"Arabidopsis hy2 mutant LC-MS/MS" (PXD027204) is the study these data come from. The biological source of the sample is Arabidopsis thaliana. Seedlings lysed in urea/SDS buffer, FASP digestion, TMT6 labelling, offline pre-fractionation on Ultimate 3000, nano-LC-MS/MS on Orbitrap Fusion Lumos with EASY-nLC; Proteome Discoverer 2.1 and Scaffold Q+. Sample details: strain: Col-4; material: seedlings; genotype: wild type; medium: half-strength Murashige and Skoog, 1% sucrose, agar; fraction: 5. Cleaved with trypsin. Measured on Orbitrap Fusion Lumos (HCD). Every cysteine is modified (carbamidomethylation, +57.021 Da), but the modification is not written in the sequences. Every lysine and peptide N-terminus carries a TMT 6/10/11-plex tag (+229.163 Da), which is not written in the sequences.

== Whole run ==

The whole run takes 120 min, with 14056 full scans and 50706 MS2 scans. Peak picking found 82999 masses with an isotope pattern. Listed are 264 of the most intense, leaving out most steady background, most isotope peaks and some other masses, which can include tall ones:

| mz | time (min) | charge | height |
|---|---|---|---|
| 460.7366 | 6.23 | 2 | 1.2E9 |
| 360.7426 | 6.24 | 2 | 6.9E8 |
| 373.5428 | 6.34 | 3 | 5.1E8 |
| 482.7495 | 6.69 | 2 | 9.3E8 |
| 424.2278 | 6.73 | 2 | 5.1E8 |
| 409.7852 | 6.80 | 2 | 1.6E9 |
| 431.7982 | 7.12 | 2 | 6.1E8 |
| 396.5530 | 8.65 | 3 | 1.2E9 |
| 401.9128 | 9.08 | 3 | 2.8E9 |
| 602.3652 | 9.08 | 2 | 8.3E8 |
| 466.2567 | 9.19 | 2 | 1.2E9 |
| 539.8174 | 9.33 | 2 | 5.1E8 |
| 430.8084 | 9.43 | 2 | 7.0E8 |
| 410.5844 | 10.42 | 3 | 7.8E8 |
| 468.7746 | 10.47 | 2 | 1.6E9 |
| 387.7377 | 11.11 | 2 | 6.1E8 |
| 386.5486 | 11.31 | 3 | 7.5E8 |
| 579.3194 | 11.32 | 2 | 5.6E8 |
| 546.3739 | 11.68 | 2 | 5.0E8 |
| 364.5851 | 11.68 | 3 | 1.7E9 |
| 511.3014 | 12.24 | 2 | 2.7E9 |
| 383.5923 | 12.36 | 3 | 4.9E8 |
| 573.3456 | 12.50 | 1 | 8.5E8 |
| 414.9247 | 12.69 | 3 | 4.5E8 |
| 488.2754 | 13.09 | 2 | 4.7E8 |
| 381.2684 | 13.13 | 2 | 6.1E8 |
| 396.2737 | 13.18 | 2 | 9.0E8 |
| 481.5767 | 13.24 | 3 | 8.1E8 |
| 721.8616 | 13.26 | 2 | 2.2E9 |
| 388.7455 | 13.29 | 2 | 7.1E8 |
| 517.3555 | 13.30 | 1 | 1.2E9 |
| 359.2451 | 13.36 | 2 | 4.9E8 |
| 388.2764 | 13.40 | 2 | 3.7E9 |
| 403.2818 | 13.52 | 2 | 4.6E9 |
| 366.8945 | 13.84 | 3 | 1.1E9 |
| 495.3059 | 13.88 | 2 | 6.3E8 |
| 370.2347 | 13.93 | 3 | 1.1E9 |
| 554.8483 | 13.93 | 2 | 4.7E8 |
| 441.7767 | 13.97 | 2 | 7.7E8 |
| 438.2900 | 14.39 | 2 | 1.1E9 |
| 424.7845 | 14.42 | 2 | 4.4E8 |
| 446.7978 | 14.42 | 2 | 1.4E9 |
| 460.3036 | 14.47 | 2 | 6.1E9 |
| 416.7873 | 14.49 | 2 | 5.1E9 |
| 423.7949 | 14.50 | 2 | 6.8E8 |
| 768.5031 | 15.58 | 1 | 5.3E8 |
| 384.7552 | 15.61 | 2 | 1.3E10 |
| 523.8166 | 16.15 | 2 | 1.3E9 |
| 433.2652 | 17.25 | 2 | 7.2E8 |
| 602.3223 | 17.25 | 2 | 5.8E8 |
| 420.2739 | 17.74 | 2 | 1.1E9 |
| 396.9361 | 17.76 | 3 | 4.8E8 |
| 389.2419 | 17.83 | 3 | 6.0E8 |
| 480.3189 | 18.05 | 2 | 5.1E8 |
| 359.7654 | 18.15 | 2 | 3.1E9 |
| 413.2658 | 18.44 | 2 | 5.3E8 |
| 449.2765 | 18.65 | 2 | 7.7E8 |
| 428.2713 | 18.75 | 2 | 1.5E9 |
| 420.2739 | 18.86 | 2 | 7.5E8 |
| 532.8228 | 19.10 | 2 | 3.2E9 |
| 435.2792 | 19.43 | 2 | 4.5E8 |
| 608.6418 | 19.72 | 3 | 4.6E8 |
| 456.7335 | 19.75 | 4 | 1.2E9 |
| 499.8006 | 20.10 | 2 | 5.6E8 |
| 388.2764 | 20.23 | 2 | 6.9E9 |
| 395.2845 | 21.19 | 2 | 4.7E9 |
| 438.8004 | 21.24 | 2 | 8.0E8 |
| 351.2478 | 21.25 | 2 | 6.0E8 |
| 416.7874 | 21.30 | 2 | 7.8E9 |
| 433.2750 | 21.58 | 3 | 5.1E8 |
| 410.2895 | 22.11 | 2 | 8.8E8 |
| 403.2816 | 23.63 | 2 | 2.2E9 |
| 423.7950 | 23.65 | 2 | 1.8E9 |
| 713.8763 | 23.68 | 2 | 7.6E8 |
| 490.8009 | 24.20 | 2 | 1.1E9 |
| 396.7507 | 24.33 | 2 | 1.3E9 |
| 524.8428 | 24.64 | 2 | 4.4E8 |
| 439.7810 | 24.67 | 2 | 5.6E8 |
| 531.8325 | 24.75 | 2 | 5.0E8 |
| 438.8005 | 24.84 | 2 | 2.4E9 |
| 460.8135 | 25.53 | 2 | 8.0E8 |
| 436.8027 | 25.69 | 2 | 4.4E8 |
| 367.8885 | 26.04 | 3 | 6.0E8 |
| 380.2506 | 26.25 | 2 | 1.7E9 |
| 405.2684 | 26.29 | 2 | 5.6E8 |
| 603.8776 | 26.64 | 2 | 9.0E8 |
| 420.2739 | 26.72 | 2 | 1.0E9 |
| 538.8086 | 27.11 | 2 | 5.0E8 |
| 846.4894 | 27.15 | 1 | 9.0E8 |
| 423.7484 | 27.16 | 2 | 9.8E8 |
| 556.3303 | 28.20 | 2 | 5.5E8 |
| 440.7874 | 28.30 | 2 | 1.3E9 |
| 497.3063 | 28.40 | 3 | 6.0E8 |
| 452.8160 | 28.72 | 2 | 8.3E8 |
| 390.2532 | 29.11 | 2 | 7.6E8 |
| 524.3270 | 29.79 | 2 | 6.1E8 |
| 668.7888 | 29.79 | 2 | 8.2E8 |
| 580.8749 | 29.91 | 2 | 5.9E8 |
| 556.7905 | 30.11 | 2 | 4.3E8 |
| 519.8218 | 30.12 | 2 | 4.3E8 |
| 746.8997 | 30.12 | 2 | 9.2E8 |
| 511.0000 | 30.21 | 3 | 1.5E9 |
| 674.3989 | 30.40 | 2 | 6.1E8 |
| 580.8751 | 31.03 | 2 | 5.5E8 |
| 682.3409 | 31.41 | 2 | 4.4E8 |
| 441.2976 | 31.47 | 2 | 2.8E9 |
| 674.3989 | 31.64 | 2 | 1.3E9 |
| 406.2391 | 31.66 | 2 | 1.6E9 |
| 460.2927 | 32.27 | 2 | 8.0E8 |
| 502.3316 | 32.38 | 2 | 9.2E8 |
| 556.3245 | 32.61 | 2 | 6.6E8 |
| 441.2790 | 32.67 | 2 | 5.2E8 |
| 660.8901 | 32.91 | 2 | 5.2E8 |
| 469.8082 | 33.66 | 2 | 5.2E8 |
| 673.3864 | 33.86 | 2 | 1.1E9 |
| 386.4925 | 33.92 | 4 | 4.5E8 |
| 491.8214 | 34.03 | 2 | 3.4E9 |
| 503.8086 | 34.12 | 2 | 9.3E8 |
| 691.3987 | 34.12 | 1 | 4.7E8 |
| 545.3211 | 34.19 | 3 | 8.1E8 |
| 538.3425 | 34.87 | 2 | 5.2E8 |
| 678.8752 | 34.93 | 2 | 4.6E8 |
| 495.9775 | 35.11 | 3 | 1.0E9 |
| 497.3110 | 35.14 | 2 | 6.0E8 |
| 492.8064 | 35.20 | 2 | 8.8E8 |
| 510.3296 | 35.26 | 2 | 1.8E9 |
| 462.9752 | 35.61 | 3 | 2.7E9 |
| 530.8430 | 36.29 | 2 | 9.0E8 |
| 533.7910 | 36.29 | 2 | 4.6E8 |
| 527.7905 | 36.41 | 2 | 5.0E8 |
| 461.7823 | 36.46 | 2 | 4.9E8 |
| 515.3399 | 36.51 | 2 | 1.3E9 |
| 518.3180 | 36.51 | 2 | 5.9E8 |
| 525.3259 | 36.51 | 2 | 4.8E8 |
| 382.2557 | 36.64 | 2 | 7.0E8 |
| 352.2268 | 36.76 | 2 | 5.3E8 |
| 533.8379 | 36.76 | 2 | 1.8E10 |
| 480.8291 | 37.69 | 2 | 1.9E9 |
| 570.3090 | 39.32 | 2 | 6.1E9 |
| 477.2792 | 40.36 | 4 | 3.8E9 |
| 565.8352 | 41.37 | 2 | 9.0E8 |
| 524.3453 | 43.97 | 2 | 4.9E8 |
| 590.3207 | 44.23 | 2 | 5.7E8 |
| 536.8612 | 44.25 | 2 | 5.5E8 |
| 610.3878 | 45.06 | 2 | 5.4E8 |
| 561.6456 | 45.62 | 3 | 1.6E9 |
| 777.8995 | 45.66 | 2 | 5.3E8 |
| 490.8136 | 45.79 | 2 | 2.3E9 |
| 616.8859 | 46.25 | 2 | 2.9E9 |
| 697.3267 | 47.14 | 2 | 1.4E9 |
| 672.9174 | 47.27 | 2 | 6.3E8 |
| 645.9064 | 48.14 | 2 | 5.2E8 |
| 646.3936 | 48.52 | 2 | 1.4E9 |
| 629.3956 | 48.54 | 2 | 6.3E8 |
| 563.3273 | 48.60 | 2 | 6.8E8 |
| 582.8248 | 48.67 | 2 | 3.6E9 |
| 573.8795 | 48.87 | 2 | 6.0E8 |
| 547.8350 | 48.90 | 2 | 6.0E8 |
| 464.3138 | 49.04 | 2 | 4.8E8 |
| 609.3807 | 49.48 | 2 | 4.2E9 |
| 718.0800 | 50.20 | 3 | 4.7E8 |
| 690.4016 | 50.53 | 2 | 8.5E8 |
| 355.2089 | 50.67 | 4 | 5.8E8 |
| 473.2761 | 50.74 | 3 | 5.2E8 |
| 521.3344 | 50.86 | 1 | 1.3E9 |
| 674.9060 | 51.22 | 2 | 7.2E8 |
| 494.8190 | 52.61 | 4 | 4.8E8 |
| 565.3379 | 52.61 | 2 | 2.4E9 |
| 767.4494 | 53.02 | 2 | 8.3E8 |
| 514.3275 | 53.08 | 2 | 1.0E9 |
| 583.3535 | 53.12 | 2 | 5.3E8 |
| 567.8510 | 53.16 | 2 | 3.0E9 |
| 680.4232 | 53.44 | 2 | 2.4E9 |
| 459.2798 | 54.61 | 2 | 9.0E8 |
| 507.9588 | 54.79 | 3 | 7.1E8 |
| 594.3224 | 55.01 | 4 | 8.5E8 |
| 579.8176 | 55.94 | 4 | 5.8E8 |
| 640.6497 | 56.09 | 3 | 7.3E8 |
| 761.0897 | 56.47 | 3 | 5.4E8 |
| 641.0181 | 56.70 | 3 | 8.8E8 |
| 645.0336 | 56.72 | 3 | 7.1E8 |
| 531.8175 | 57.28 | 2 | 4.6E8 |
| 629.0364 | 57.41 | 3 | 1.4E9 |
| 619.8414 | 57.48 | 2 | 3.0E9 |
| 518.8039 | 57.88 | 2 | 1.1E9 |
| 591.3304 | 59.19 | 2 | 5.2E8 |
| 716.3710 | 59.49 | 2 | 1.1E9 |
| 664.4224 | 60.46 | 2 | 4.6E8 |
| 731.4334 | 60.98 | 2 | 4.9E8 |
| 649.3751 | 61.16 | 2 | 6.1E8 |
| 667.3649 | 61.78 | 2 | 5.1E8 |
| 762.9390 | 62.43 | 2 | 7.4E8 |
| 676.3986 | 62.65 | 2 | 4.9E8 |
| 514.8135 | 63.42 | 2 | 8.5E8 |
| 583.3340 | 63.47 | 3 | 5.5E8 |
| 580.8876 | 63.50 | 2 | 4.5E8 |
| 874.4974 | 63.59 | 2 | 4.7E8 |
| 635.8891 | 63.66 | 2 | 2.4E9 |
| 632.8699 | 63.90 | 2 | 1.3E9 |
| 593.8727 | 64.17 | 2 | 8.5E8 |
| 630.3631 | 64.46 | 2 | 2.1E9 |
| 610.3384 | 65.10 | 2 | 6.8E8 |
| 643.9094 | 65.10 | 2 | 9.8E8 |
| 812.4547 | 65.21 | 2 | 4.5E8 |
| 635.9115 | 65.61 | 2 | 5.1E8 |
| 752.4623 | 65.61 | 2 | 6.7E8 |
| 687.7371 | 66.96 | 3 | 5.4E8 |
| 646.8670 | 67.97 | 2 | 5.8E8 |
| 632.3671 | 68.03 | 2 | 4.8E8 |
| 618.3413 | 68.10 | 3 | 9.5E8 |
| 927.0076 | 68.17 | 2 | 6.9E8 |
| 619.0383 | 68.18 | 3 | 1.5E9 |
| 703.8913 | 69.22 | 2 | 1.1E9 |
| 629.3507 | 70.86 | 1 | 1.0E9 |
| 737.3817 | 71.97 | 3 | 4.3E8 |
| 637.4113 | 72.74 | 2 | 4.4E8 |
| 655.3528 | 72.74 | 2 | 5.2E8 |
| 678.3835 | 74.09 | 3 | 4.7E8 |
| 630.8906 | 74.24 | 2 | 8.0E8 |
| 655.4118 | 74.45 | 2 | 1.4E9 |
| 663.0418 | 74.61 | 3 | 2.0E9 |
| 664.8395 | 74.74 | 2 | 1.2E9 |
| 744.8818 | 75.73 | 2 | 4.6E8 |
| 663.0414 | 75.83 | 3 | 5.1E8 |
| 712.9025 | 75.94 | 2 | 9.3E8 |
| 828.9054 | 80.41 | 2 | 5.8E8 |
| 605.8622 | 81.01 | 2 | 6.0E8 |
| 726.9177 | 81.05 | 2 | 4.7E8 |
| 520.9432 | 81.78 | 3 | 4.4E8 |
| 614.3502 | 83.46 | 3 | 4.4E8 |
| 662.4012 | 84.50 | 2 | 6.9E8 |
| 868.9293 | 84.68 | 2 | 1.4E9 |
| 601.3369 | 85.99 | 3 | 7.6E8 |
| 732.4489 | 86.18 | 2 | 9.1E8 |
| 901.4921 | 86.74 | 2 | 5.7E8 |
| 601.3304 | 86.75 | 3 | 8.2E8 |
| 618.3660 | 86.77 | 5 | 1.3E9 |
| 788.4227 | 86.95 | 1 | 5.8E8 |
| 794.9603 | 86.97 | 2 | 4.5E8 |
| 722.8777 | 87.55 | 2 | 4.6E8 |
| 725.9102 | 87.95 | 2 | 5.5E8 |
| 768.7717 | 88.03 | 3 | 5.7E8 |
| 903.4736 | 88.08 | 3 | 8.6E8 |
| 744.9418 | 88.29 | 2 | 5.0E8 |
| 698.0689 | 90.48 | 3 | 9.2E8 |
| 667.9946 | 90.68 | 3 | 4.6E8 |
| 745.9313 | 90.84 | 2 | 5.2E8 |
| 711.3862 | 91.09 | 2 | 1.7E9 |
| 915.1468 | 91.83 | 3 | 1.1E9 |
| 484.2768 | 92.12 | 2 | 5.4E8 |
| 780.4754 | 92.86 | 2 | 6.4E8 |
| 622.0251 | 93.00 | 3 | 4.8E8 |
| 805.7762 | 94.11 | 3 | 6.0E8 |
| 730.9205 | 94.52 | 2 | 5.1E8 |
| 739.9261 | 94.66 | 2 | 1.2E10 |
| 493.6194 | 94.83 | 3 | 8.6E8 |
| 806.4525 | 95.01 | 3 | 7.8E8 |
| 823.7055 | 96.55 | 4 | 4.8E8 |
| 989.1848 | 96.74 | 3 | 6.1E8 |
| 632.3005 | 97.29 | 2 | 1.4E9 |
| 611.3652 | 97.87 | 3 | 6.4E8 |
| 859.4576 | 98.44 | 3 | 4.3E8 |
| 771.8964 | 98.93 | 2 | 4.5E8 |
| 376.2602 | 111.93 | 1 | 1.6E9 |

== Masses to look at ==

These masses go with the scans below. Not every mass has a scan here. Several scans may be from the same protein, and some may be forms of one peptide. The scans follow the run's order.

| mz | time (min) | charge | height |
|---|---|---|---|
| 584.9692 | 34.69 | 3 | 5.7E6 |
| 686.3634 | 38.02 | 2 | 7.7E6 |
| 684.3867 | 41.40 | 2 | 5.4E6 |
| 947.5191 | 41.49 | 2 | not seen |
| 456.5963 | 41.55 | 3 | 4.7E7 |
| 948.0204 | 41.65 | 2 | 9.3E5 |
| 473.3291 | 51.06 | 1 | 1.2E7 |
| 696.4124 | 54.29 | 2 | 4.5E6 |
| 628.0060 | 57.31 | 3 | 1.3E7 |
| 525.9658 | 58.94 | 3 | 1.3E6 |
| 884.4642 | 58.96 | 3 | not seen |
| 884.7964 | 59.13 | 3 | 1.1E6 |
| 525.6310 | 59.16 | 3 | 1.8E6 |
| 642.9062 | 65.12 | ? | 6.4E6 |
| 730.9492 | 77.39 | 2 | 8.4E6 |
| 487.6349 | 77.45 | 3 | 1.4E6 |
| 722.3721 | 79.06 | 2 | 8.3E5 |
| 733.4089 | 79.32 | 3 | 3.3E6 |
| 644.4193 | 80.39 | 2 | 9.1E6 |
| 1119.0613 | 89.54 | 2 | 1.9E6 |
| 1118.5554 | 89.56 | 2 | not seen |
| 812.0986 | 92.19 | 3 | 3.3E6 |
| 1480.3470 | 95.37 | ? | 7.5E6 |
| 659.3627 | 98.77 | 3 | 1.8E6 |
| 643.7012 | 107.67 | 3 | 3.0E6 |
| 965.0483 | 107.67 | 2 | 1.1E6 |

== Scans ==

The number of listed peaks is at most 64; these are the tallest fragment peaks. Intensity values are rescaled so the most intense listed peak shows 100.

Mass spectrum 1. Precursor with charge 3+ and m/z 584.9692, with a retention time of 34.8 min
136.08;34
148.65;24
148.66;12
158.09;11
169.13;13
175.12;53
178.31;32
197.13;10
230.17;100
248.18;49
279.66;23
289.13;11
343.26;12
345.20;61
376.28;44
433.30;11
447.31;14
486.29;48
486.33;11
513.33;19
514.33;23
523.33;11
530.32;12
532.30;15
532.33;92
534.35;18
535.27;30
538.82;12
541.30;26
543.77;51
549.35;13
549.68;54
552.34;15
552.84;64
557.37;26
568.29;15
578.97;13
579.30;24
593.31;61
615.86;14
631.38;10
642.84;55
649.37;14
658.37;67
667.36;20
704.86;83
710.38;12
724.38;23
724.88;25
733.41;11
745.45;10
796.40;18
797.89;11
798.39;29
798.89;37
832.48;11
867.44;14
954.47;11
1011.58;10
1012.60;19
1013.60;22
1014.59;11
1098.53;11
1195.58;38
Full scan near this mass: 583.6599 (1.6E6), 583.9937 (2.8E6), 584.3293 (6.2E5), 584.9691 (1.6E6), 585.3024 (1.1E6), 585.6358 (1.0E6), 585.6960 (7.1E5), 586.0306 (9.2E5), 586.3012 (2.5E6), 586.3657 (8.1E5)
Explained peaks: 175.12 is y1 +R | 568.29 is y4 +VYM | 667.36 is y5 +V | 796.40 is y6 +E | 867.44 is y7 +A | 954.47 is y8 +S | 1098.53 is y10 +SG | 1195.58 is y11 +P | 704.86 is y13^2 +GR | 345.20 is b1 +N[+0.9840] | 279.66 is b3^2 +GR | 543.77 is b9^2 | 593.31 is b10^2 +V | 642.84 is b11^2 +V | 724.38 is b12^2 +Y | 158.09 is y1-17 | 289.13 is y2-17 | 541.30 is b3-17 | 578.97 is p-18^3 | 136.08 is imm(Y) | 230.17 is intact tag | 579.30 is p-18^3 13C | 724.88 is b12^2 13C
Ranked matches: {"N[+0.9840]GRPSGSAEVVYMR": "confident"}
From: THO complex subunit 4C (ALY3, Q94EH8)

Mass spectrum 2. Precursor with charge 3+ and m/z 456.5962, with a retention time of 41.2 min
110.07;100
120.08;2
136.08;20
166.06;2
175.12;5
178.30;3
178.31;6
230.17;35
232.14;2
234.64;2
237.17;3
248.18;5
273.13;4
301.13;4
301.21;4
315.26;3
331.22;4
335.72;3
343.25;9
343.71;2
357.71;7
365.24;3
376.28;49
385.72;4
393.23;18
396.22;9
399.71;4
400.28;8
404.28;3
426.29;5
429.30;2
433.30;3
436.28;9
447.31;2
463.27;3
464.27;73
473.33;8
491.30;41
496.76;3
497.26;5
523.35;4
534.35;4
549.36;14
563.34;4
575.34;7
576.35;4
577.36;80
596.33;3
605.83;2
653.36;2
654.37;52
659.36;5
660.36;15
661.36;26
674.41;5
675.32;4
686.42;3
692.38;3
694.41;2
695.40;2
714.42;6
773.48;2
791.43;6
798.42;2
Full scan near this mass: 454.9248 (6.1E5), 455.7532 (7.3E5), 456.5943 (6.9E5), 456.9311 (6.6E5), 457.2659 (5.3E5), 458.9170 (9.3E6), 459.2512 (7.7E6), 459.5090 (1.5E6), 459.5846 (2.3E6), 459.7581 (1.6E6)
Explained peaks: 376.28 is y1 +K | 491.30 is y2 +D | 654.37 is y3 +Y | 791.43 is y4 +H | 396.22 is y4^2 | 393.23 is b1 +Y | 464.27 is b2 +A | 577.36 is b3 +I | 714.42 is b4 +H | 357.71 is b4^2 | 496.76 is b6^2 +YD | 365.24 is a1 | 436.28 is a2 | 549.36 is a3 | 686.42 is a4 | 273.13 is internal HY-28 | 301.13 is internal HY | 110.07 is imm(H) | 136.08 is imm(Y) | 230.17 is intact tag
Ranked matches: {"YAIHYDK": "confident"}
From: THO complex subunit 4C (ALY3, Q94EH8) (or a close relative)

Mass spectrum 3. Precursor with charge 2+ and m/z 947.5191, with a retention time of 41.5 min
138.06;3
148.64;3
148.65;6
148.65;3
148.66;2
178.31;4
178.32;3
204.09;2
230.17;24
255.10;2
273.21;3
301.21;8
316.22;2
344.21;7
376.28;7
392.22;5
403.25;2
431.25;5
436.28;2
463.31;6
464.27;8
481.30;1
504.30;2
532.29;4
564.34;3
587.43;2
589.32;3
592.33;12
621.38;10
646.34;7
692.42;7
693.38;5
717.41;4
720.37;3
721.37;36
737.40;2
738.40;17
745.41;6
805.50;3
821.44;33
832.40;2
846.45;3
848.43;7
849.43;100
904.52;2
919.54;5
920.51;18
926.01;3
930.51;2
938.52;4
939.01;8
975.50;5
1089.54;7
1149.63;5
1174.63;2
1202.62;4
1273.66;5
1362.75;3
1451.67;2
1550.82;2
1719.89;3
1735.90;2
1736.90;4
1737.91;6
Explained peaks: 376.28 is y1 +K | 463.31 is y2 +S | 621.38 is y4 +GT | 692.42 is y5 +A | 805.50 is y6 +L | 919.54 is y7 +N | 1149.63 is y9 +TE | 1362.75 is y12 +GGV | 1550.82 is y14 +ST | 344.21 is b1 +N | 431.25 is b2 +S | 532.29 is b3 +T | 589.32 is b4 +G | 646.34 is b5 +G | 745.41 is b6 +V | 846.45 is b7 +T | 975.50 is b8 +E | 1089.54 is b9 +N | 1202.62 is b10 +L | 1273.66 is b11 +A | 316.22 is a1 | 403.25 is a2 | 504.30 is a3 | 717.41 is a6 | 1174.63 is a10 | 938.52 is p-18^2 | 939.01 is p-17^2 | 230.17 is intact tag
Ranked matches: {"NSTGGVTENLAGTSK": "confident"}
From: 187-kDa microtubule-associated protein AIR9 (AIR9, F4IIU4)

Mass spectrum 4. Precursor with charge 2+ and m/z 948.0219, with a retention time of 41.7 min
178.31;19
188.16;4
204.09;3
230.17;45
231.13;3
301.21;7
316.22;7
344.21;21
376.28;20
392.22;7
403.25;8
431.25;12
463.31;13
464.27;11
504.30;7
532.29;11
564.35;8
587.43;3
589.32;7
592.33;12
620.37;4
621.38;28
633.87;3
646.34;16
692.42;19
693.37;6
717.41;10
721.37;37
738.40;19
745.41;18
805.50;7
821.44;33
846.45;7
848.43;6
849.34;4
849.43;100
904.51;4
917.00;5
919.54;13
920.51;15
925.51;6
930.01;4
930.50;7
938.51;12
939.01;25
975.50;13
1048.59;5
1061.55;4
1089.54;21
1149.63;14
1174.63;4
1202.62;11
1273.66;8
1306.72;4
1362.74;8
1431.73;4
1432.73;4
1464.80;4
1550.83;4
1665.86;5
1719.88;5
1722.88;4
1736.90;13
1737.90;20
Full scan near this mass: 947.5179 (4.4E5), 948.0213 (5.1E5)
Explained peaks: 376.28 is y1 +K | 463.31 is y2 +S | 564.35 is y3 +T | 621.38 is y4 +G | 692.42 is y5 +A | 805.50 is y6 +L | 919.54 is y7 +N | 1048.59 is y8 +E | 1149.63 is y9 +T | 1362.74 is y12 +GGV | 1550.83 is y14 +ST | 344.21 is b1 +N | 431.25 is b2 +S | 532.29 is b3 +T | 589.32 is b4 +G | 646.34 is b5 +G | 745.41 is b6 +V | 846.45 is b7 +T | 975.50 is b8 +E | 1089.54 is b9 +N | 1202.62 is b10 +L | 1273.66 is b11 +A | 1431.73 is b13 +GT | 316.22 is a1 | 403.25 is a2 | 504.30 is a3 | 717.41 is a6 | 1061.55 is a9 | 1174.63 is a10 | 938.51 is p-18^2 | 939.01 is p-17^2 | 230.17 is intact tag | 1432.73 is b13 13C
Ranked matches: {"NSTGGVTENLAGTSK selected as M+1": "confident"}
From: 187-kDa microtubule-associated protein AIR9 (AIR9, F4IIU4)

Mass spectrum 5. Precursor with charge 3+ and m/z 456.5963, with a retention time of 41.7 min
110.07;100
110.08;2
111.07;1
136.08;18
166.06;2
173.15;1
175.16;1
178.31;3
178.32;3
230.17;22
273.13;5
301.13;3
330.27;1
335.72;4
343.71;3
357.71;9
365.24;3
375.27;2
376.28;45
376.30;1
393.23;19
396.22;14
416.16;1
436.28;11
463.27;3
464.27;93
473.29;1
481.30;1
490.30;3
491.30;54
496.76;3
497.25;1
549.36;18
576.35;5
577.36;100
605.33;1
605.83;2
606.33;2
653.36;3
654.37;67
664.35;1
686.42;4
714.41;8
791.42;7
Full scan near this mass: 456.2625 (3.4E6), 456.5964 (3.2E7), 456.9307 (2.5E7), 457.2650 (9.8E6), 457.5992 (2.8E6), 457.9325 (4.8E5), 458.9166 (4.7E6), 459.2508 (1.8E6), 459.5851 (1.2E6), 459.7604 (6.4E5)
The same precursor as scan 2. The peaks in common include that scan's b4, b4^2, b6^2, y1, y2, y3, y4 and y4^2.
Explained peaks: 376.28 is y1 +K | 491.30 is y2 +D | 654.37 is y3 +Y | 791.42 is y4 +H | 396.22 is y4^2 | 393.23 is b1 +Y | 464.27 is b2 +A | 577.36 is b3 +I | 714.41 is b4 +H | 357.71 is b4^2 | 496.76 is b6^2 +YD | 473.29 is y2-18 | 365.24 is a1 | 436.28 is a2 | 549.36 is a3 | 686.42 is a4 | 273.13 is internal HY-28 | 301.13 is internal HY | 416.16 is internal HYD | 110.07 is imm(H) | 136.08 is imm(Y) | 230.17 is intact tag
Ranked matches: {"YAIHYDK": "confident"}
From: THO complex subunit 4C (ALY3, Q94EH8) (or a close relative)

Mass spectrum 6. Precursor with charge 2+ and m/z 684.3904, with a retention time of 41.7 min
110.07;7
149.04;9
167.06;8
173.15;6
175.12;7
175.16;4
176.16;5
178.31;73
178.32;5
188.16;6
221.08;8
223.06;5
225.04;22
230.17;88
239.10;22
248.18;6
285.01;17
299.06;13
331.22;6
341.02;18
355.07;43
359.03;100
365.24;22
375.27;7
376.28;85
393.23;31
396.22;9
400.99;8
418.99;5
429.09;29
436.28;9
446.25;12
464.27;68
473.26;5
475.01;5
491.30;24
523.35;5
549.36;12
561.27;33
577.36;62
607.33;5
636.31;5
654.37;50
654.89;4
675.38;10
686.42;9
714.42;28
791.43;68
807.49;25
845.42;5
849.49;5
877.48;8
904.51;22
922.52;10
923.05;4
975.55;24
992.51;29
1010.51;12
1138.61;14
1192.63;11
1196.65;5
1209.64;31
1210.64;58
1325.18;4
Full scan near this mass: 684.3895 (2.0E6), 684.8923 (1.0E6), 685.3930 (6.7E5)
The same neutral mass as scan 2, at another charge. The peaks in common include that scan's b2, b3, b4, y1, y2, y3, y4 and y4^2.
Explained peaks: 376.28 is y1 +K | 491.30 is y2 +D | 654.37 is y3 +Y | 791.43 is y4 +H | 396.22 is y4^2 | 904.51 is y5 +I | 975.55 is y6 +A | 393.23 is b1 +Y | 464.27 is b2 +A | 577.36 is b3 +I | 714.42 is b4 +H | 877.48 is b5 +Y | 992.51 is b6 +D | 365.24 is a1 | 436.28 is a2 | 549.36 is a3 | 686.42 is a4 | 849.49 is a5 | 675.38 is p-18^2 | 110.07 is imm(H) | 230.17 is intact tag
Ranked matches: {"YAIHYDK": "confident"}
From: THO complex subunit 4C (ALY3, Q94EH8) (or a close relative)

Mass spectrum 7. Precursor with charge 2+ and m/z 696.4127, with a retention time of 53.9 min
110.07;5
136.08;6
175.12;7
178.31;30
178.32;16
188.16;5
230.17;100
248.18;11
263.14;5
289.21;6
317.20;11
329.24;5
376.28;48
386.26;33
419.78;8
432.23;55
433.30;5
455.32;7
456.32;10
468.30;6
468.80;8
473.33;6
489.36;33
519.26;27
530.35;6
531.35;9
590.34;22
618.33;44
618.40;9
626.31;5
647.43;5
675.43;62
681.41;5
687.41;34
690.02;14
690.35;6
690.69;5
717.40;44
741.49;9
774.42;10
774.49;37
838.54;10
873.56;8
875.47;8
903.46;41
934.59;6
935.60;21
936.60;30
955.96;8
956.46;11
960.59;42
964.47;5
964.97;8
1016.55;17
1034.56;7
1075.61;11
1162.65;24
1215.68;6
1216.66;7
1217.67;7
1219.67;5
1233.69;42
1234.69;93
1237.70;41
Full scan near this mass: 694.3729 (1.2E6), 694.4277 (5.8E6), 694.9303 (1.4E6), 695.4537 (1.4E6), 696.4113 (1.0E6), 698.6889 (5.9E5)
Explained peaks: 376.28 is y1 +K | 489.36 is y2 +L | 618.40 is y3 +E | 675.43 is y4 +G | 774.49 is y5 +V | 873.56 is y6 +V | 960.59 is y7 +S | 1075.61 is y8 +D | 317.20 is b1 +S | 432.23 is b2 +D | 519.26 is b3 +S | 618.33 is b4 +V | 717.40 is b5 +V | 774.42 is b6 +G | 903.46 is b7 +E | 1016.55 is b8 +L | 289.21 is a1 | 590.34 is a4 | 875.47 is a7 | 687.41 is p-18^2 | 230.17 is intact tag
Ranked matches: {"SDSVVGELK": "confident"}
From: 187-kDa microtubule-associated protein AIR9 (AIR9, F4IIU4)

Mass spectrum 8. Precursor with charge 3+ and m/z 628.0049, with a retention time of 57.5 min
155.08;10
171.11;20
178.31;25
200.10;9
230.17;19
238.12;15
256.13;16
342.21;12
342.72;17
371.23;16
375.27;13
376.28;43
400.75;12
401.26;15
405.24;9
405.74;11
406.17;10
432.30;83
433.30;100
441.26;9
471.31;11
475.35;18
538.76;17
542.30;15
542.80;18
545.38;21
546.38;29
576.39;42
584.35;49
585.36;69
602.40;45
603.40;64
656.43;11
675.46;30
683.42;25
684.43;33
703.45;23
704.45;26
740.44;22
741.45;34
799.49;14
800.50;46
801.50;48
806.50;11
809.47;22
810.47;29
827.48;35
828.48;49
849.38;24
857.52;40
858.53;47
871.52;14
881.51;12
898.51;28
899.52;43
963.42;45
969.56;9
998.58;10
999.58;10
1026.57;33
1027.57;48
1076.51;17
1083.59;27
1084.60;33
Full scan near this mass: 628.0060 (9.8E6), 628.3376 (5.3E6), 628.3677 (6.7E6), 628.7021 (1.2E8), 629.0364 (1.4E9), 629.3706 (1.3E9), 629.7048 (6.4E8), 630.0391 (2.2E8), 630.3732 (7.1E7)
Explained peaks: 376.28 is y1 +K | 475.35 is y2 +V | 576.39 is y3 +T | 675.46 is y4 +V | 806.50 is y5 +M | 849.38 is b6 | 963.42 is b7 +N | 1076.51 is b8 +L | 230.17 is intact tag
Ranked matches: {"SESNSDNLMVTVK": "fairly confident"}
From: Glutamate decarboxylase 1 (GAD1, Q42521)

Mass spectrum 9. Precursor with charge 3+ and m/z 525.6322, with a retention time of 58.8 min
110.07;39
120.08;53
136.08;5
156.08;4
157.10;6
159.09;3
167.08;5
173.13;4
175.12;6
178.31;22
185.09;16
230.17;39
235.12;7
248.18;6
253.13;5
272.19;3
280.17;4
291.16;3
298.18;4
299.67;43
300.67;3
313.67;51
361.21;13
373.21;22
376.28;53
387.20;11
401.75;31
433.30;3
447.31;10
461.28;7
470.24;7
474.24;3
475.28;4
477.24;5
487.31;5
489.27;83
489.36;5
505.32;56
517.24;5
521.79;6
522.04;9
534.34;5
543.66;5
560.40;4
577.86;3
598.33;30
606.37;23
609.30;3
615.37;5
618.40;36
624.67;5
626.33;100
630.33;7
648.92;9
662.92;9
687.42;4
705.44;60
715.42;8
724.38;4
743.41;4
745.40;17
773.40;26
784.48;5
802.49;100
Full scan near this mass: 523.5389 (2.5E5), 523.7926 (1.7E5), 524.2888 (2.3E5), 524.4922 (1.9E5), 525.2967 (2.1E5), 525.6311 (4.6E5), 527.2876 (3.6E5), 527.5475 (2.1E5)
Explained peaks: 376.28 is y1 +K | 505.32 is y2 +E | 618.40 is y3 +I | 705.44 is y4 +S | 802.49 is y5 +P | 401.75 is y5^2 | 475.28 is y6^2 +F | 361.21 is b1 +M | 489.27 is b2 +Q | 626.33 is b3 +H | 313.67 is b3^2 | 773.40 is b4 +F | 387.20 is b4^2 | 487.31 is y2-18 | 687.42 is y4-18 | 784.48 is y5-18 | 609.30 is b3-17 | 470.24 is b6-18^2 | 461.28 is a2 | 598.33 is a3 | 745.40 is a4 | 157.10 is internal PS-28 | 167.08 is internal PS-18 | 185.09 is internal PS | 280.17 is internal PSI-18 | 298.18 is internal PSI | 110.07 is imm(H) | 120.08 is imm(F) | 230.17 is intact tag
Ranked matches: {"MQHFPSIEK": "confident"}
From: Protein phosphatase methylesterase 1 (At4g10050, A0A654FMS2)

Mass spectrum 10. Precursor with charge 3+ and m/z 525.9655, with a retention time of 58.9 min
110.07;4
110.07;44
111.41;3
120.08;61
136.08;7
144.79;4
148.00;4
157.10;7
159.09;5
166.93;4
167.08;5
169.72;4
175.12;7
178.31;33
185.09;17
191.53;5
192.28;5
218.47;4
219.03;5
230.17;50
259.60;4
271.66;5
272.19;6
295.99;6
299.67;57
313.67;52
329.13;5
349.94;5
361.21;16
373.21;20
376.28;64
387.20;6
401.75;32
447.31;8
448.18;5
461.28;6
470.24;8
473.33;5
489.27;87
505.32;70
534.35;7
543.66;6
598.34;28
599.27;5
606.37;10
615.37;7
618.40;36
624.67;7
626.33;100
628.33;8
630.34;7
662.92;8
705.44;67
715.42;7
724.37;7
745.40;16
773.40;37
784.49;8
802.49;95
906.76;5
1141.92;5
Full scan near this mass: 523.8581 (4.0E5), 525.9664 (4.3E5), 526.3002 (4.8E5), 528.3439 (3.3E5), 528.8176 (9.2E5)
Explained peaks: 376.28 is y1 +K | 505.32 is y2 +E | 618.40 is y3 +I | 705.44 is y4 +S | 802.49 is y5 +P | 401.75 is y5^2 | 361.21 is b1 +M | 489.27 is b2 +Q | 626.33 is b3 +H | 313.67 is b3^2 | 773.40 is b4 +F | 387.20 is b4^2 | 784.49 is y5-18 | 470.24 is b6-18^2 | 461.28 is a2 | 598.34 is a3 | 745.40 is a4 | 157.10 is internal PS-28 | 167.08 is internal PS-18 | 185.09 is internal PS | 110.07 is imm(H) | 120.08 is imm(F) | 230.17 is intact tag
Ranked matches: {"MQHFPSIEK selected as M+1": "confident"}
From: Protein phosphatase methylesterase 1 (At4g10050, A0A654FMS2)

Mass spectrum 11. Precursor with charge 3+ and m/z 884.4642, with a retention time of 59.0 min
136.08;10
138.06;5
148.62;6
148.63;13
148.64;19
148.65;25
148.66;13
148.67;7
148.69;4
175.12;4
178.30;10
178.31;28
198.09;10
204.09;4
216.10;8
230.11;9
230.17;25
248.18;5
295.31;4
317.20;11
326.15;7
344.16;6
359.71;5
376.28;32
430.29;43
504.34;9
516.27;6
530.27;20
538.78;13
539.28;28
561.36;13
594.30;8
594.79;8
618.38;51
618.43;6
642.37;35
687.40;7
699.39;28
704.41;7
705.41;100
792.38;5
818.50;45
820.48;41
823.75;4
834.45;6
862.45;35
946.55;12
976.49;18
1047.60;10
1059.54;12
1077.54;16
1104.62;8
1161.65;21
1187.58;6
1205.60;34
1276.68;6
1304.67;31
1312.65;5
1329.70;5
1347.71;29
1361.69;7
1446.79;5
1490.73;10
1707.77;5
Explained peaks: 376.28 is y1 +K | 504.34 is y2 +Q | 561.36 is y3 +G | 618.38 is y4 +G | 705.41 is y5 +S | 818.50 is y6 +L | 946.55 is y7 +Q | 1047.60 is y8 +T | 1104.62 is y9 +G | 1161.65 is y10 +G | 1347.71 is y12 +GE | 1446.79 is y13 +V | 317.20 is b1 +S | 430.29 is b2 +L | 642.37 is b4 +PN[+0.9840] | 699.39 is b5 +G | 862.45 is b6 +Y | 976.49 is b7 +N | 1077.54 is b8 +T | 1205.60 is b9 +Q | 1304.67 is b10 +V | 1361.69 is b11 +G | 1490.73 is b12 +E | 687.40 is y5-18 | 1329.70 is y12-18 | 1059.54 is b8-18 | 1187.58 is b9-18 | 1276.68 is a10 | 198.09 is internal NT-18 | 216.10 is internal NT | 230.11 is internal TQ | 326.15 is internal NTQ-18 | 344.16 is internal NTQ | 136.08 is imm(Y) | 230.17 is intact tag
Ranked matches: {"SLPN[+0.9840]GYNTQVGEGGTQLSGGQK": "confident"}
From: ABC transporter B family member 14 (ABCB14, Q9C7F2) (or a close relative)

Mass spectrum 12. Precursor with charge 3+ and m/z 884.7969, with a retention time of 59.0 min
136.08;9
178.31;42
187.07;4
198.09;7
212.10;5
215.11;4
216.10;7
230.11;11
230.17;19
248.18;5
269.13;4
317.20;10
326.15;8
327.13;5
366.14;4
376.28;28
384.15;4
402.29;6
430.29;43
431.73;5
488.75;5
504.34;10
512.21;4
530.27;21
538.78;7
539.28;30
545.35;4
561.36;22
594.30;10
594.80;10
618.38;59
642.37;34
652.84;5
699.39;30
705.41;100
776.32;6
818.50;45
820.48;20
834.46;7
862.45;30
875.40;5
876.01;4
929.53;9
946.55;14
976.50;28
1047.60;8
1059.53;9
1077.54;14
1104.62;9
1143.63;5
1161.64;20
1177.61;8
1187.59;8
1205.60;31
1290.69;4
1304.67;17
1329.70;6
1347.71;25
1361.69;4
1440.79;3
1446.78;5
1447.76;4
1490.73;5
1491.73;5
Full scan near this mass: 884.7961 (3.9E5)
Explained peaks: 376.28 is y1 +K | 504.34 is y2 +Q | 561.36 is y3 +G | 618.38 is y4 +G | 705.41 is y5 +S | 818.50 is y6 +L | 946.55 is y7 +Q | 1047.60 is y8 +T | 1104.62 is y9 +G | 1161.64 is y10 +G | 1290.69 is y11 +E | 1347.71 is y12 +G | 1446.78 is y13 +V | 317.20 is b1 +S | 430.29 is b2 +L | 642.37 is b4 +PN[+0.9840] | 699.39 is b5 +G | 862.45 is b6 +Y | 976.50 is b7 +N | 1077.54 is b8 +T | 1205.60 is b9 +Q | 1304.67 is b10 +V | 1361.69 is b11 +G | 1490.73 is b12 +E | 929.53 is y7-17 | 1143.63 is y10-18 | 1329.70 is y12-18 | 1059.53 is b8-18 | 1187.59 is b9-18 | 402.29 is a2 | 834.46 is a6 | 1177.61 is a9 | 187.07 is internal GE | 198.09 is internal NT-18 | 212.10 is internal TQ-18 | 216.10 is internal NT | 230.11 is internal TQ | 136.08 is imm(Y) | 230.17 is intact tag | 1491.73 is b12 13C
Ranked matches: {"SLPN[+0.9840]GYNTQVGEGGTQLSGGQK selected as M+1": "fairly confident"}
From: ABC transporter B family member 14 (ABCB14, Q9C7F2) (or a close relative)

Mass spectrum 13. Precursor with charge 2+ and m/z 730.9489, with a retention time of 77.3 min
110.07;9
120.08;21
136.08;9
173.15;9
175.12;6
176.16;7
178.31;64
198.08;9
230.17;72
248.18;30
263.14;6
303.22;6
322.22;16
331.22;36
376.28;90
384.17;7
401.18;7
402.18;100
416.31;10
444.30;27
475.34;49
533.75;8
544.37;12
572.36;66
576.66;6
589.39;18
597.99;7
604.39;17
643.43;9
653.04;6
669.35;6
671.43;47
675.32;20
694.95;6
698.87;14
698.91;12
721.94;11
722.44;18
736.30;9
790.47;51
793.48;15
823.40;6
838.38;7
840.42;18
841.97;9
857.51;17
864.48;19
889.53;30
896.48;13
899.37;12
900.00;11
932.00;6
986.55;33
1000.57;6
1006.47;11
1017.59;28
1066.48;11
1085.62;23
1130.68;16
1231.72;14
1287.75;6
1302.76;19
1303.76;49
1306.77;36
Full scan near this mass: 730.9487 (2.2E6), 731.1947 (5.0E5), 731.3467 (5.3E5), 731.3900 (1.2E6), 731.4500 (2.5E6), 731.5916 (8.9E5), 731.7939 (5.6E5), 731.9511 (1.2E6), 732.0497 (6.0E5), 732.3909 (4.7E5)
Explained peaks: 376.28 is y1 +K | 475.34 is y2 +V | 604.39 is y3 +E | 790.47 is y4 +W | 889.53 is y5 +V | 1017.59 is y6 +Q | 1130.68 is y7 +I | 331.22 is b1 +T | 444.30 is b2 +I | 572.36 is b3 +Q | 671.43 is b4 +V | 857.51 is b5 +W | 986.55 is b6 +E | 1085.62 is b7 +V | 1000.57 is y6-17 | 303.22 is a1 | 416.31 is a2 | 544.37 is a3 | 643.43 is a4 | 721.94 is p-18^2 | 722.44 is p-17^2 | 230.17 is intact tag
Ranked matches: {"TIQVWEVK": "confident"}
From: 1,4-dihydroxy-2-naphthoyl-CoA thioesterase 1 (DHNAT1, Q9SX65)

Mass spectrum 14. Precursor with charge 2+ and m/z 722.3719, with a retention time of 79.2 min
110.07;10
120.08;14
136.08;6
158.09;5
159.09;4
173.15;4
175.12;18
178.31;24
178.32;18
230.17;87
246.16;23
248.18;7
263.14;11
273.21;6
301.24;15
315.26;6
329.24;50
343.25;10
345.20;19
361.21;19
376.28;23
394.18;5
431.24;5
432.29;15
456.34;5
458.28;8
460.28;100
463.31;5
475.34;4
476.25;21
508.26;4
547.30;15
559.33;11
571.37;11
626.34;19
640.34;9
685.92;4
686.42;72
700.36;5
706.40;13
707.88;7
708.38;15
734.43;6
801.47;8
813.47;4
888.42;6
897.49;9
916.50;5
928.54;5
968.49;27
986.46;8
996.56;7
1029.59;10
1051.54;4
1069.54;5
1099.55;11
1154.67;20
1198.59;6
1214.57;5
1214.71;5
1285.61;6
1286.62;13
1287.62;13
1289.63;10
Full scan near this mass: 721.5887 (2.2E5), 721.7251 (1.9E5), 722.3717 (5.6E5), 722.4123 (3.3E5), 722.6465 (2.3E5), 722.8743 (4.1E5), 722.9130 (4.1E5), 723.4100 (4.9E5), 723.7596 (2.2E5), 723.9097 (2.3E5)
Explained peaks: 175.12 is y1 +R | 246.16 is y2 +A | 476.25 is y4 +TE | 986.46 is y8 | 1099.55 is y9 +I | 345.20 is b1 +D | 458.28 is b2 +I | 559.33 is b3 +T | 706.40 is b4 +F | 968.49 is b6 +FD | 1069.54 is b7 +T | 1198.59 is b8 +E | 158.09 is y1-17 | 1051.54 is b7-18 | 120.08 is imm(F) | 230.17 is intact tag
Ranked matches: {"DITFFDTEAR": "confident"}
From: ABC transporter B family member 14 (ABCB14, Q9C7F2) (or a close relative)

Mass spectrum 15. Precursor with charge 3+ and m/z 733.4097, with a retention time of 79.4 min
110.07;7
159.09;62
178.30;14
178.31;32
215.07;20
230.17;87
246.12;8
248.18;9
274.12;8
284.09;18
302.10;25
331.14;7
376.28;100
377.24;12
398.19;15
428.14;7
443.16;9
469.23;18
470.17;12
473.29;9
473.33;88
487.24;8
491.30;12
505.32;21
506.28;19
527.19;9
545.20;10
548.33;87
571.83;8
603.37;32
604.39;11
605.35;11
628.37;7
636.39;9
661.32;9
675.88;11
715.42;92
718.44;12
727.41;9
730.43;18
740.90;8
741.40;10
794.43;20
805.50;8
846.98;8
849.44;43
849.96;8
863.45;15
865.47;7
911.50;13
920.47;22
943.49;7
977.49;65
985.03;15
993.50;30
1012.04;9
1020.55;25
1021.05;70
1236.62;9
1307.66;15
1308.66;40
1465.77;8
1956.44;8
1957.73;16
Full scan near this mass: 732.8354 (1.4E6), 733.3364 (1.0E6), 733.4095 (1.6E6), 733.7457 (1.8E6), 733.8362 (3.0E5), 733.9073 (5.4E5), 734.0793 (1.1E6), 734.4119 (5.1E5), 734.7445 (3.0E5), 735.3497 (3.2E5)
Explained peaks: 376.28 is y1 +K | 473.33 is y2 +P | 636.39 is y3 +Y | 603.37 is y6^2 +KDP | 740.90 is y8^2 +CD | 846.98 is y10^2 +VL | 911.50 is y11^2 +E | 377.24 is b1 +F | 506.28 is b2 +E | 605.35 is b3 +V | 718.44 is b4 +L | 993.50 is b6 +CD | 675.88 is b7^2 +K | 1465.77 is b8 +D | 863.45 is b10^2 +PY | 727.41 is p-18^3 | 230.17 is intact tag | 741.40 is y8^2 13C
Ranked matches: {"FEVLCDKDPYPK": "confident"}
From: 187-kDa microtubule-associated protein AIR9 (AIR9, F4IIU4)

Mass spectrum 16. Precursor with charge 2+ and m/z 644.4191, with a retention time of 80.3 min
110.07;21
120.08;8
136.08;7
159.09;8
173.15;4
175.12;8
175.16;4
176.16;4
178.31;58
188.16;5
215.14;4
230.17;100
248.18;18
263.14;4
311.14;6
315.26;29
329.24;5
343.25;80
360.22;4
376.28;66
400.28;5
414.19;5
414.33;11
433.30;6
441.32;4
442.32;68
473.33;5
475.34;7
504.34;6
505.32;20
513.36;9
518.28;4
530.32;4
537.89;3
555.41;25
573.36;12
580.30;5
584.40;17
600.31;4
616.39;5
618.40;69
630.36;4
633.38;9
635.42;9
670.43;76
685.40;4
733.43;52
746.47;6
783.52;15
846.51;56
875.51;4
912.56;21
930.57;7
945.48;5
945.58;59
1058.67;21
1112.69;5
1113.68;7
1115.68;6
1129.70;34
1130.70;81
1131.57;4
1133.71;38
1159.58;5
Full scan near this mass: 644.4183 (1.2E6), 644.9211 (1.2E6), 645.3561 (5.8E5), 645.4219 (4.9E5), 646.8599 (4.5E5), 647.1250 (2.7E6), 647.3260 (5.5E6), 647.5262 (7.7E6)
Explained peaks: 376.28 is y1 +K | 505.32 is y2 +E | 618.40 is y3 +I | 733.43 is y4 +D | 846.51 is y5 +I | 945.58 is y6 +V | 343.25 is b1 +L | 442.32 is b2 +V | 555.41 is b3 +I | 670.43 is b4 +D | 783.52 is b5 +I | 912.56 is b6 +E | 315.26 is a1 | 414.33 is a2 | 635.42 is p-18^2 | 230.17 is intact tag
Ranked matches: {"LVIDIEK": "confident"}
From: Glutamate decarboxylase 1 (GAD1, Q42521)

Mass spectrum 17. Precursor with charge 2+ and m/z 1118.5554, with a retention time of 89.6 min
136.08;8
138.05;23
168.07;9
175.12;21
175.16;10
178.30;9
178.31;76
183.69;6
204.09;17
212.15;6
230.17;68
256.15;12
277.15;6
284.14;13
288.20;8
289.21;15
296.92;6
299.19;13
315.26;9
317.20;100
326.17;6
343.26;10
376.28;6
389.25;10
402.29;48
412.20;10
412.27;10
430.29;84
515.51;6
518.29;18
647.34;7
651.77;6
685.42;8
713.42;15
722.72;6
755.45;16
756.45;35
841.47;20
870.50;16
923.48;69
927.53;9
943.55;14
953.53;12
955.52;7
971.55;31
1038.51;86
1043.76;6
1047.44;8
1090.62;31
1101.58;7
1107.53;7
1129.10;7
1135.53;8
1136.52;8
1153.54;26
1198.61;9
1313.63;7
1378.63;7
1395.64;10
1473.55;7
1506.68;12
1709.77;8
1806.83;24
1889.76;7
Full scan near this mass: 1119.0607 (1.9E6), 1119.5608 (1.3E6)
Explained peaks: 175.12 is y1 +R | 288.20 is y2 +L | 389.25 is y3 +T | 518.29 is y4 +E | 647.34 is y5 +E | 923.48 is y7 +LY | 1038.51 is y8 +D | 1153.54 is y9 +N[+0.9840] | 1395.64 is y11 +NQ | 1709.77 is y13 +WQ | 1806.83 is y14 +P | 317.20 is b1 +S | 430.29 is b2 +L | 713.42 is b4 +PW | 841.47 is b5 +Q | 955.52 is b6 +N | 1198.61 is b8 +QN[+0.9840] | 1313.63 is b9 +D | 1135.53 is y9-18 | 1506.68 is y12-17 | 412.27 is b2-18 | 289.21 is a1 | 402.29 is a2 | 685.42 is a4 | 927.53 is a6 | 256.15 is internal PW-28 | 277.15 is internal LY | 284.14 is internal PW | 412.20 is internal PWQ | 136.08 is imm(Y) | 230.17 is intact tag
Ranked matches: {"SLPWQNQN[+0.9840]DLYEETLR": "confident"}
From: THO complex subunit 4C (ALY3, Q94EH8)

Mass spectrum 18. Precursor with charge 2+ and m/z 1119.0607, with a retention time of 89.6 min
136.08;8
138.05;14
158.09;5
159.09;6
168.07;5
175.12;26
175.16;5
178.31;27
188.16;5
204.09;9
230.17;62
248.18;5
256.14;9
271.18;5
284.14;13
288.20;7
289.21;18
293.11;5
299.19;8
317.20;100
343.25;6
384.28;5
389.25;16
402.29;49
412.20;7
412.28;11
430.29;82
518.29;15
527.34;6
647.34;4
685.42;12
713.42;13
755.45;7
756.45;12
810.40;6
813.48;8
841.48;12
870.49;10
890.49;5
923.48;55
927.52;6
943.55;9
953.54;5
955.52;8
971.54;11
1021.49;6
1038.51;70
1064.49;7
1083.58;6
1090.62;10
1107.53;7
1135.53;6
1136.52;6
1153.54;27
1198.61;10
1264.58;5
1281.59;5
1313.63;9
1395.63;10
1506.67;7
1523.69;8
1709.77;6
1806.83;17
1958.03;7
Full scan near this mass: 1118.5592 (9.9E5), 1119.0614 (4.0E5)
Explained peaks: 175.12 is y1 +R | 288.20 is y2 +L | 389.25 is y3 +T | 518.29 is y4 +E | 647.34 is y5 +E | 810.40 is y6 +Y | 923.48 is y7 +L | 1038.51 is y8 +D | 1153.54 is y9 +N[+0.9840] | 1281.59 is y10 +Q | 1395.63 is y11 +N | 1523.69 is y12 +Q | 1709.77 is y13 +W | 1806.83 is y14 +P | 317.20 is b1 +S | 430.29 is b2 +L | 527.34 is b3 +P | 713.42 is b4 +W | 841.48 is b5 +Q | 955.52 is b6 +N | 1083.58 is b7 +Q | 1198.61 is b8 +N[+0.9840] | 1313.63 is b9 +D | 158.09 is y1-17 | 271.18 is y2-17 | 1021.49 is y8-17 | 1135.53 is y9-18 | 1136.52 is y9-17 | 1264.58 is y10-17 | 1506.67 is y12-17 | 412.28 is b2-18 | 289.21 is a1 | 402.29 is a2 | 685.42 is a4 | 813.48 is a5 | 927.52 is a6 | 256.14 is internal PW-28 | 284.14 is internal PW | 293.11 is internal YE | 412.20 is internal PWQ | 136.08 is imm(Y) | 159.09 is imm(W) | 230.17 is intact tag
Ranked matches: {"SLPWQNQN[+0.9840]DLYEETLR selected as M+1": "fairly confident"}
From: THO complex subunit 4C (ALY3, Q94EH8)

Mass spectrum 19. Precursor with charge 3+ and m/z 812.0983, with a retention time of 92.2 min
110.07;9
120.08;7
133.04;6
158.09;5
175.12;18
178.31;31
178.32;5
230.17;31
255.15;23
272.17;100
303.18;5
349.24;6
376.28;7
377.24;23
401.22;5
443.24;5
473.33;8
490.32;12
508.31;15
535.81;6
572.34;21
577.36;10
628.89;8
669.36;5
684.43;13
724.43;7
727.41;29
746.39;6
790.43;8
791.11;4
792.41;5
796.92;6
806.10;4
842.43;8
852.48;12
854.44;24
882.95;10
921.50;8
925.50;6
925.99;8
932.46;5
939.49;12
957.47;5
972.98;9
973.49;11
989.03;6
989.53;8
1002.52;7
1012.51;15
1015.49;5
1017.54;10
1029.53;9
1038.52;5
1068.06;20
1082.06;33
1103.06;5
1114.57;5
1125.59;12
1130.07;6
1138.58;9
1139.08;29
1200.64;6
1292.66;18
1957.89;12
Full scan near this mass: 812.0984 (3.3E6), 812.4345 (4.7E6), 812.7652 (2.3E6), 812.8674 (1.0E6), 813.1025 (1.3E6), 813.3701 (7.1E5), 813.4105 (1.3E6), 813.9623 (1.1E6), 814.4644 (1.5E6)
Explained peaks: 175.12 is y1 +R | 272.17 is y2 +P | 401.22 is y3 +E | 727.41 is y7 | 842.43 is y8 +D | 957.47 is y9 +D | 972.98 is y17^2 | 1029.53 is y18^2 +I | 377.24 is b1 +F | 490.32 is b2 +I | 577.36 is b3 +S | 724.43 is b4 +F | 852.48 is b5 +Q | 1012.51 is b6 +C | 1125.59 is b7 +I | 796.92 is b11^2 | 854.44 is b12^2 +D | 882.95 is b13^2 +G | 939.49 is b14^2 +I | 989.03 is b15^2 +V | 1017.54 is b16^2 +G | 1082.06 is b17^2 +E | 158.09 is y1-17 | 255.15 is y2-17 | 1292.66 is y12-17 | 349.24 is a1 | 806.10 is p-18^3 | 120.08 is imm(F) | 133.04 is imm(C(cam)) | 230.17 is intact tag | 973.49 is y17^2 13C | 989.53 is b15^2 13C
Ranked matches: {"FISFQCIPVRDDGIVGEPR": "confident"}
From: 187-kDa microtubule-associated protein AIR9 (AIR9, F4IIU4)

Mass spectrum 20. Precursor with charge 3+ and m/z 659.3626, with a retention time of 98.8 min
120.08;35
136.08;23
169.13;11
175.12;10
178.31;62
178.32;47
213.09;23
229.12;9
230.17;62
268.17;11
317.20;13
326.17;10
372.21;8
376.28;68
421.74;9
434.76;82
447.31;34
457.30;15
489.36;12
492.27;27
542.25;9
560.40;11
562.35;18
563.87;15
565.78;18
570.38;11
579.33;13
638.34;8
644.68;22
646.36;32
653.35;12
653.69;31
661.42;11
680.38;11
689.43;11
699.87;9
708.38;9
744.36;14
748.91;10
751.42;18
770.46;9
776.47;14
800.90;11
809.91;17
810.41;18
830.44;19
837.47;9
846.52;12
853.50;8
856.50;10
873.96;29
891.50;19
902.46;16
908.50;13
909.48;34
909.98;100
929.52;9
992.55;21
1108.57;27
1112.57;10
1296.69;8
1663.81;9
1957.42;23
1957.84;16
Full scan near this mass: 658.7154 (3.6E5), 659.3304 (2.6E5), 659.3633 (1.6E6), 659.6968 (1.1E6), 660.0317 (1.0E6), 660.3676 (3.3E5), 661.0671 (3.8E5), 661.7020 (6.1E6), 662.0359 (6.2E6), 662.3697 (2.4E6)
Explained peaks: no ion series assigned
Ranked matches: unknown

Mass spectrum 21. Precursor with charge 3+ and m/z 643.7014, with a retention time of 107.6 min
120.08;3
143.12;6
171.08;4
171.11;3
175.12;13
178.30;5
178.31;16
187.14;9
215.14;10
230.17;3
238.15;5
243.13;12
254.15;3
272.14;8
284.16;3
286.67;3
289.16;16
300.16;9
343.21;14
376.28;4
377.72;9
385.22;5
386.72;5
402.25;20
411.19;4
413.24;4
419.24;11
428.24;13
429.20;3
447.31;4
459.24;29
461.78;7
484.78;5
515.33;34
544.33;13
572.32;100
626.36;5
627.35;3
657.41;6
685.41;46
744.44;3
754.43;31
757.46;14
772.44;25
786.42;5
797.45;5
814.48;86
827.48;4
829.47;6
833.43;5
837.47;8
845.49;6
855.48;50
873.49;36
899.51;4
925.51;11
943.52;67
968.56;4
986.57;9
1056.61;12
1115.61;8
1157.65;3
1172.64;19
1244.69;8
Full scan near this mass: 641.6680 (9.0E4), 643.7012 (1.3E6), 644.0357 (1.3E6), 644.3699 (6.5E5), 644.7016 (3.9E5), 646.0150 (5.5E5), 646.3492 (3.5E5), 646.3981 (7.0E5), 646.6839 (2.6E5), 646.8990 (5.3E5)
Explained peaks: 175.12 is y1 +R | 289.16 is y2 +N | 402.25 is y3 +L | 515.33 is y4 +I | 757.46 is y6 +IE | 814.48 is y7 +G | 943.52 is y8 +E | 1056.61 is y9 +L | 1157.65 is y10 +T | 1244.69 is y11 +S | 459.24 is b2 +DN | 572.32 is b3 +L | 685.41 is b4 +L | 772.44 is b5 +S | 873.49 is b6 +T | 986.57 is b7 +L | 1115.61 is b8 +E | 1172.64 is b9 +G | 272.14 is y2-17 | 385.22 is y3-17 | 626.36 is y5-18 | 627.35 is y5-17 | 797.45 is y7-17 | 925.51 is y8-18 | 754.43 is b5-18 | 855.48 is b6-18 | 968.56 is b7-18 | 544.33 is a3 | 657.41 is a4 | 744.44 is a5 | 845.49 is a6 | 143.12 is internal GI-28 | 171.11 is internal GI | 187.14 is internal TL-28 | 215.14 is internal TL | 243.13 is internal LE | 300.16 is internal LEG | 413.24 is internal LEGI | 429.20 is internal EGIE | 230.17 is intact tag
Ranked matches: {"DNLLSTLEGIEILNR": "confident"}
From: 187-kDa microtubule-associated protein AIR9 (AIR9, F4IIU4)

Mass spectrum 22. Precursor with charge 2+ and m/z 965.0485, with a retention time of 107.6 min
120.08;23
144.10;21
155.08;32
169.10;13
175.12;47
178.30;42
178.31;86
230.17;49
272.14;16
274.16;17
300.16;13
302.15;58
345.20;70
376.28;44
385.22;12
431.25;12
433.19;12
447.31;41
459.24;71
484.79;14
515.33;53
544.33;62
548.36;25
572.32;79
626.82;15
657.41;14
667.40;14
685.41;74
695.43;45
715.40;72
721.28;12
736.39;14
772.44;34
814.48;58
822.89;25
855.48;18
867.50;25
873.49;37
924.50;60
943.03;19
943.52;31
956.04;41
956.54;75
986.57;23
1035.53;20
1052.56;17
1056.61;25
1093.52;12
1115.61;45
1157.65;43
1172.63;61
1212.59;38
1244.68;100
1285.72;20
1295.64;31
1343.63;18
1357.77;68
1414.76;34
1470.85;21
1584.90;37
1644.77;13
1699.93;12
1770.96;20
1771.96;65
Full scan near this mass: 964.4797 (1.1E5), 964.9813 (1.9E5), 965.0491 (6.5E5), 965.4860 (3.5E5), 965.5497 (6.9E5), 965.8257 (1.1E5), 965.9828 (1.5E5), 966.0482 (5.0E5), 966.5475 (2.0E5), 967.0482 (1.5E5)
The same neutral mass as scan 21, at another charge and at about the same time. Recurring here: scan 21's b9, y1, y4, y7, y8, y9, y10 and y11.
Explained peaks: 175.12 is y1 +R | 515.33 is y4 +ILN | 814.48 is y7 +GIE | 943.52 is y8 +E | 1056.61 is y9 +L | 1157.65 is y10 +T | 1244.68 is y11 +S | 1357.77 is y12 +L | 1470.85 is y13 +L | 1584.90 is y14 +N | 345.20 is b1 +D | 459.24 is b2 +N | 572.32 is b3 +L | 685.41 is b4 +L | 772.44 is b5 +S | 873.49 is b6 +T | 986.57 is b7 +L | 1115.61 is b8 +E | 1172.63 is b9 +G | 1285.72 is b10 +I | 1414.76 is b11 +E | 272.14 is y2-17 | 385.22 is y3-17 | 667.40 is b4-18 | 855.48 is b6-18 | 431.25 is a2 | 544.33 is a3 | 657.41 is a4 | 956.04 is p-18^2 | 956.54 is p-17^2 | 300.16 is internal LEG | 230.17 is intact tag
Ranked matches: {"DNLLSTLEGIEILNR": "confident"}
From: 187-kDa microtubule-associated protein AIR9 (AIR9, F4IIU4)

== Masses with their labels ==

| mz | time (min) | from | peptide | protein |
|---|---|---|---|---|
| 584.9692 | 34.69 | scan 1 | N[+0.9840]GRPSGSAEVVYMR | ALY3 |
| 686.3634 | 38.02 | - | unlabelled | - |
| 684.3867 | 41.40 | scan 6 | YAIHYDK | ALY3 (or a close relative) |
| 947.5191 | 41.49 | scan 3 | NSTGGVTENLAGTSK | AIR9 |
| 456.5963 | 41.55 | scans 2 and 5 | YAIHYDK | ALY3 (or a close relative) |
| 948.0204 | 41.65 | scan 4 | NSTGGVTENLAGTSK selected as M+1 | AIR9 |
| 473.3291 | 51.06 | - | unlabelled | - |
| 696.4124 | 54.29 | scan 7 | SDSVVGELK | AIR9 |
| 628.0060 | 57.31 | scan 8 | SESNSDNLMVTVK | GAD1 |
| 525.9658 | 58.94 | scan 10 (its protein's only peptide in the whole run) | MQHFPSIEK selected as M+1 | Protein phosphatase methylesterase 1 (A0A654FMS2) (rests on one peptide) |
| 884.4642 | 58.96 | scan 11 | SLPN[+0.9840]GYNTQVGEGGTQLSGGQK | ABCB14 (or a close relative) |
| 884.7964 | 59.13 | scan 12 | SLPN[+0.9840]GYNTQVGEGGTQLSGGQK selected as M+1 | ABCB14 (or a close relative) |
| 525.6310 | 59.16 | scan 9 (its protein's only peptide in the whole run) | MQHFPSIEK | Protein phosphatase methylesterase 1 (A0A654FMS2) (rests on one peptide) |
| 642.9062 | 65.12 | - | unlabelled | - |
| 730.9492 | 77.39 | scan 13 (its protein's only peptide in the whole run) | TIQVWEVK | DHNAT1 (rests on one peptide) |
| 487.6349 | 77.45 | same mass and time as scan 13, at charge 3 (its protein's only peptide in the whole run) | TIQVWEVK | DHNAT1 (rests on one peptide) |
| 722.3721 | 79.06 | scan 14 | DITFFDTEAR | ABCB14 (or a close relative) |
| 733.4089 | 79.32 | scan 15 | FEVLCDKDPYPK | AIR9 |
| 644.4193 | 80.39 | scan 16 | LVIDIEK | GAD1 |
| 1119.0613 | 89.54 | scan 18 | SLPWQNQN[+0.9840]DLYEETLR selected as M+1 | ALY3 |
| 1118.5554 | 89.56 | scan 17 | SLPWQNQN[+0.9840]DLYEETLR | ALY3 |
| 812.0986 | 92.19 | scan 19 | FISFQCIPVRDDGIVGEPR | AIR9 |
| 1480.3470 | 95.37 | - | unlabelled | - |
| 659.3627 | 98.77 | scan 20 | unlabelled | - |
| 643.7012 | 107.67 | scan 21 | DNLLSTLEGIEILNR | AIR9 |
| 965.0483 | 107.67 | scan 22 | DNLLSTLEGIEILNR | AIR9 |

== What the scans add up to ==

- Scans 1, 2, 5, 6, 17 and 18: 3 peptides of THO complex subunit 4C (ALY3, Q94EH8). These scans cover residues 81-96 and 136-156 of its 295 residues. 1 of the peptides could also come from a close relative.
- Scans 3, 4, 7, 15, 19, 21 and 22: 5 peptides of 187-kDa microtubule-associated protein AIR9 (AIR9, F4IIU4). These scans cover residues 82-96, 301-315, 956-974, 1354-1362 and 1594-1605 of its 1708 residues.
- Scans 8 and 16: 2 peptides of Glutamate decarboxylase 1 (GAD1, Q42521). These scans cover residues 433-439 and 462-474 of its 502 residues.
- Scans 11, 12 and 14: 2 peptides of ABC transporter B family member 14 (ABCB14, Q9C7F2). These scans cover residues 138-147 and 495-516 of its 1247 residues. Each could also come from a close relative.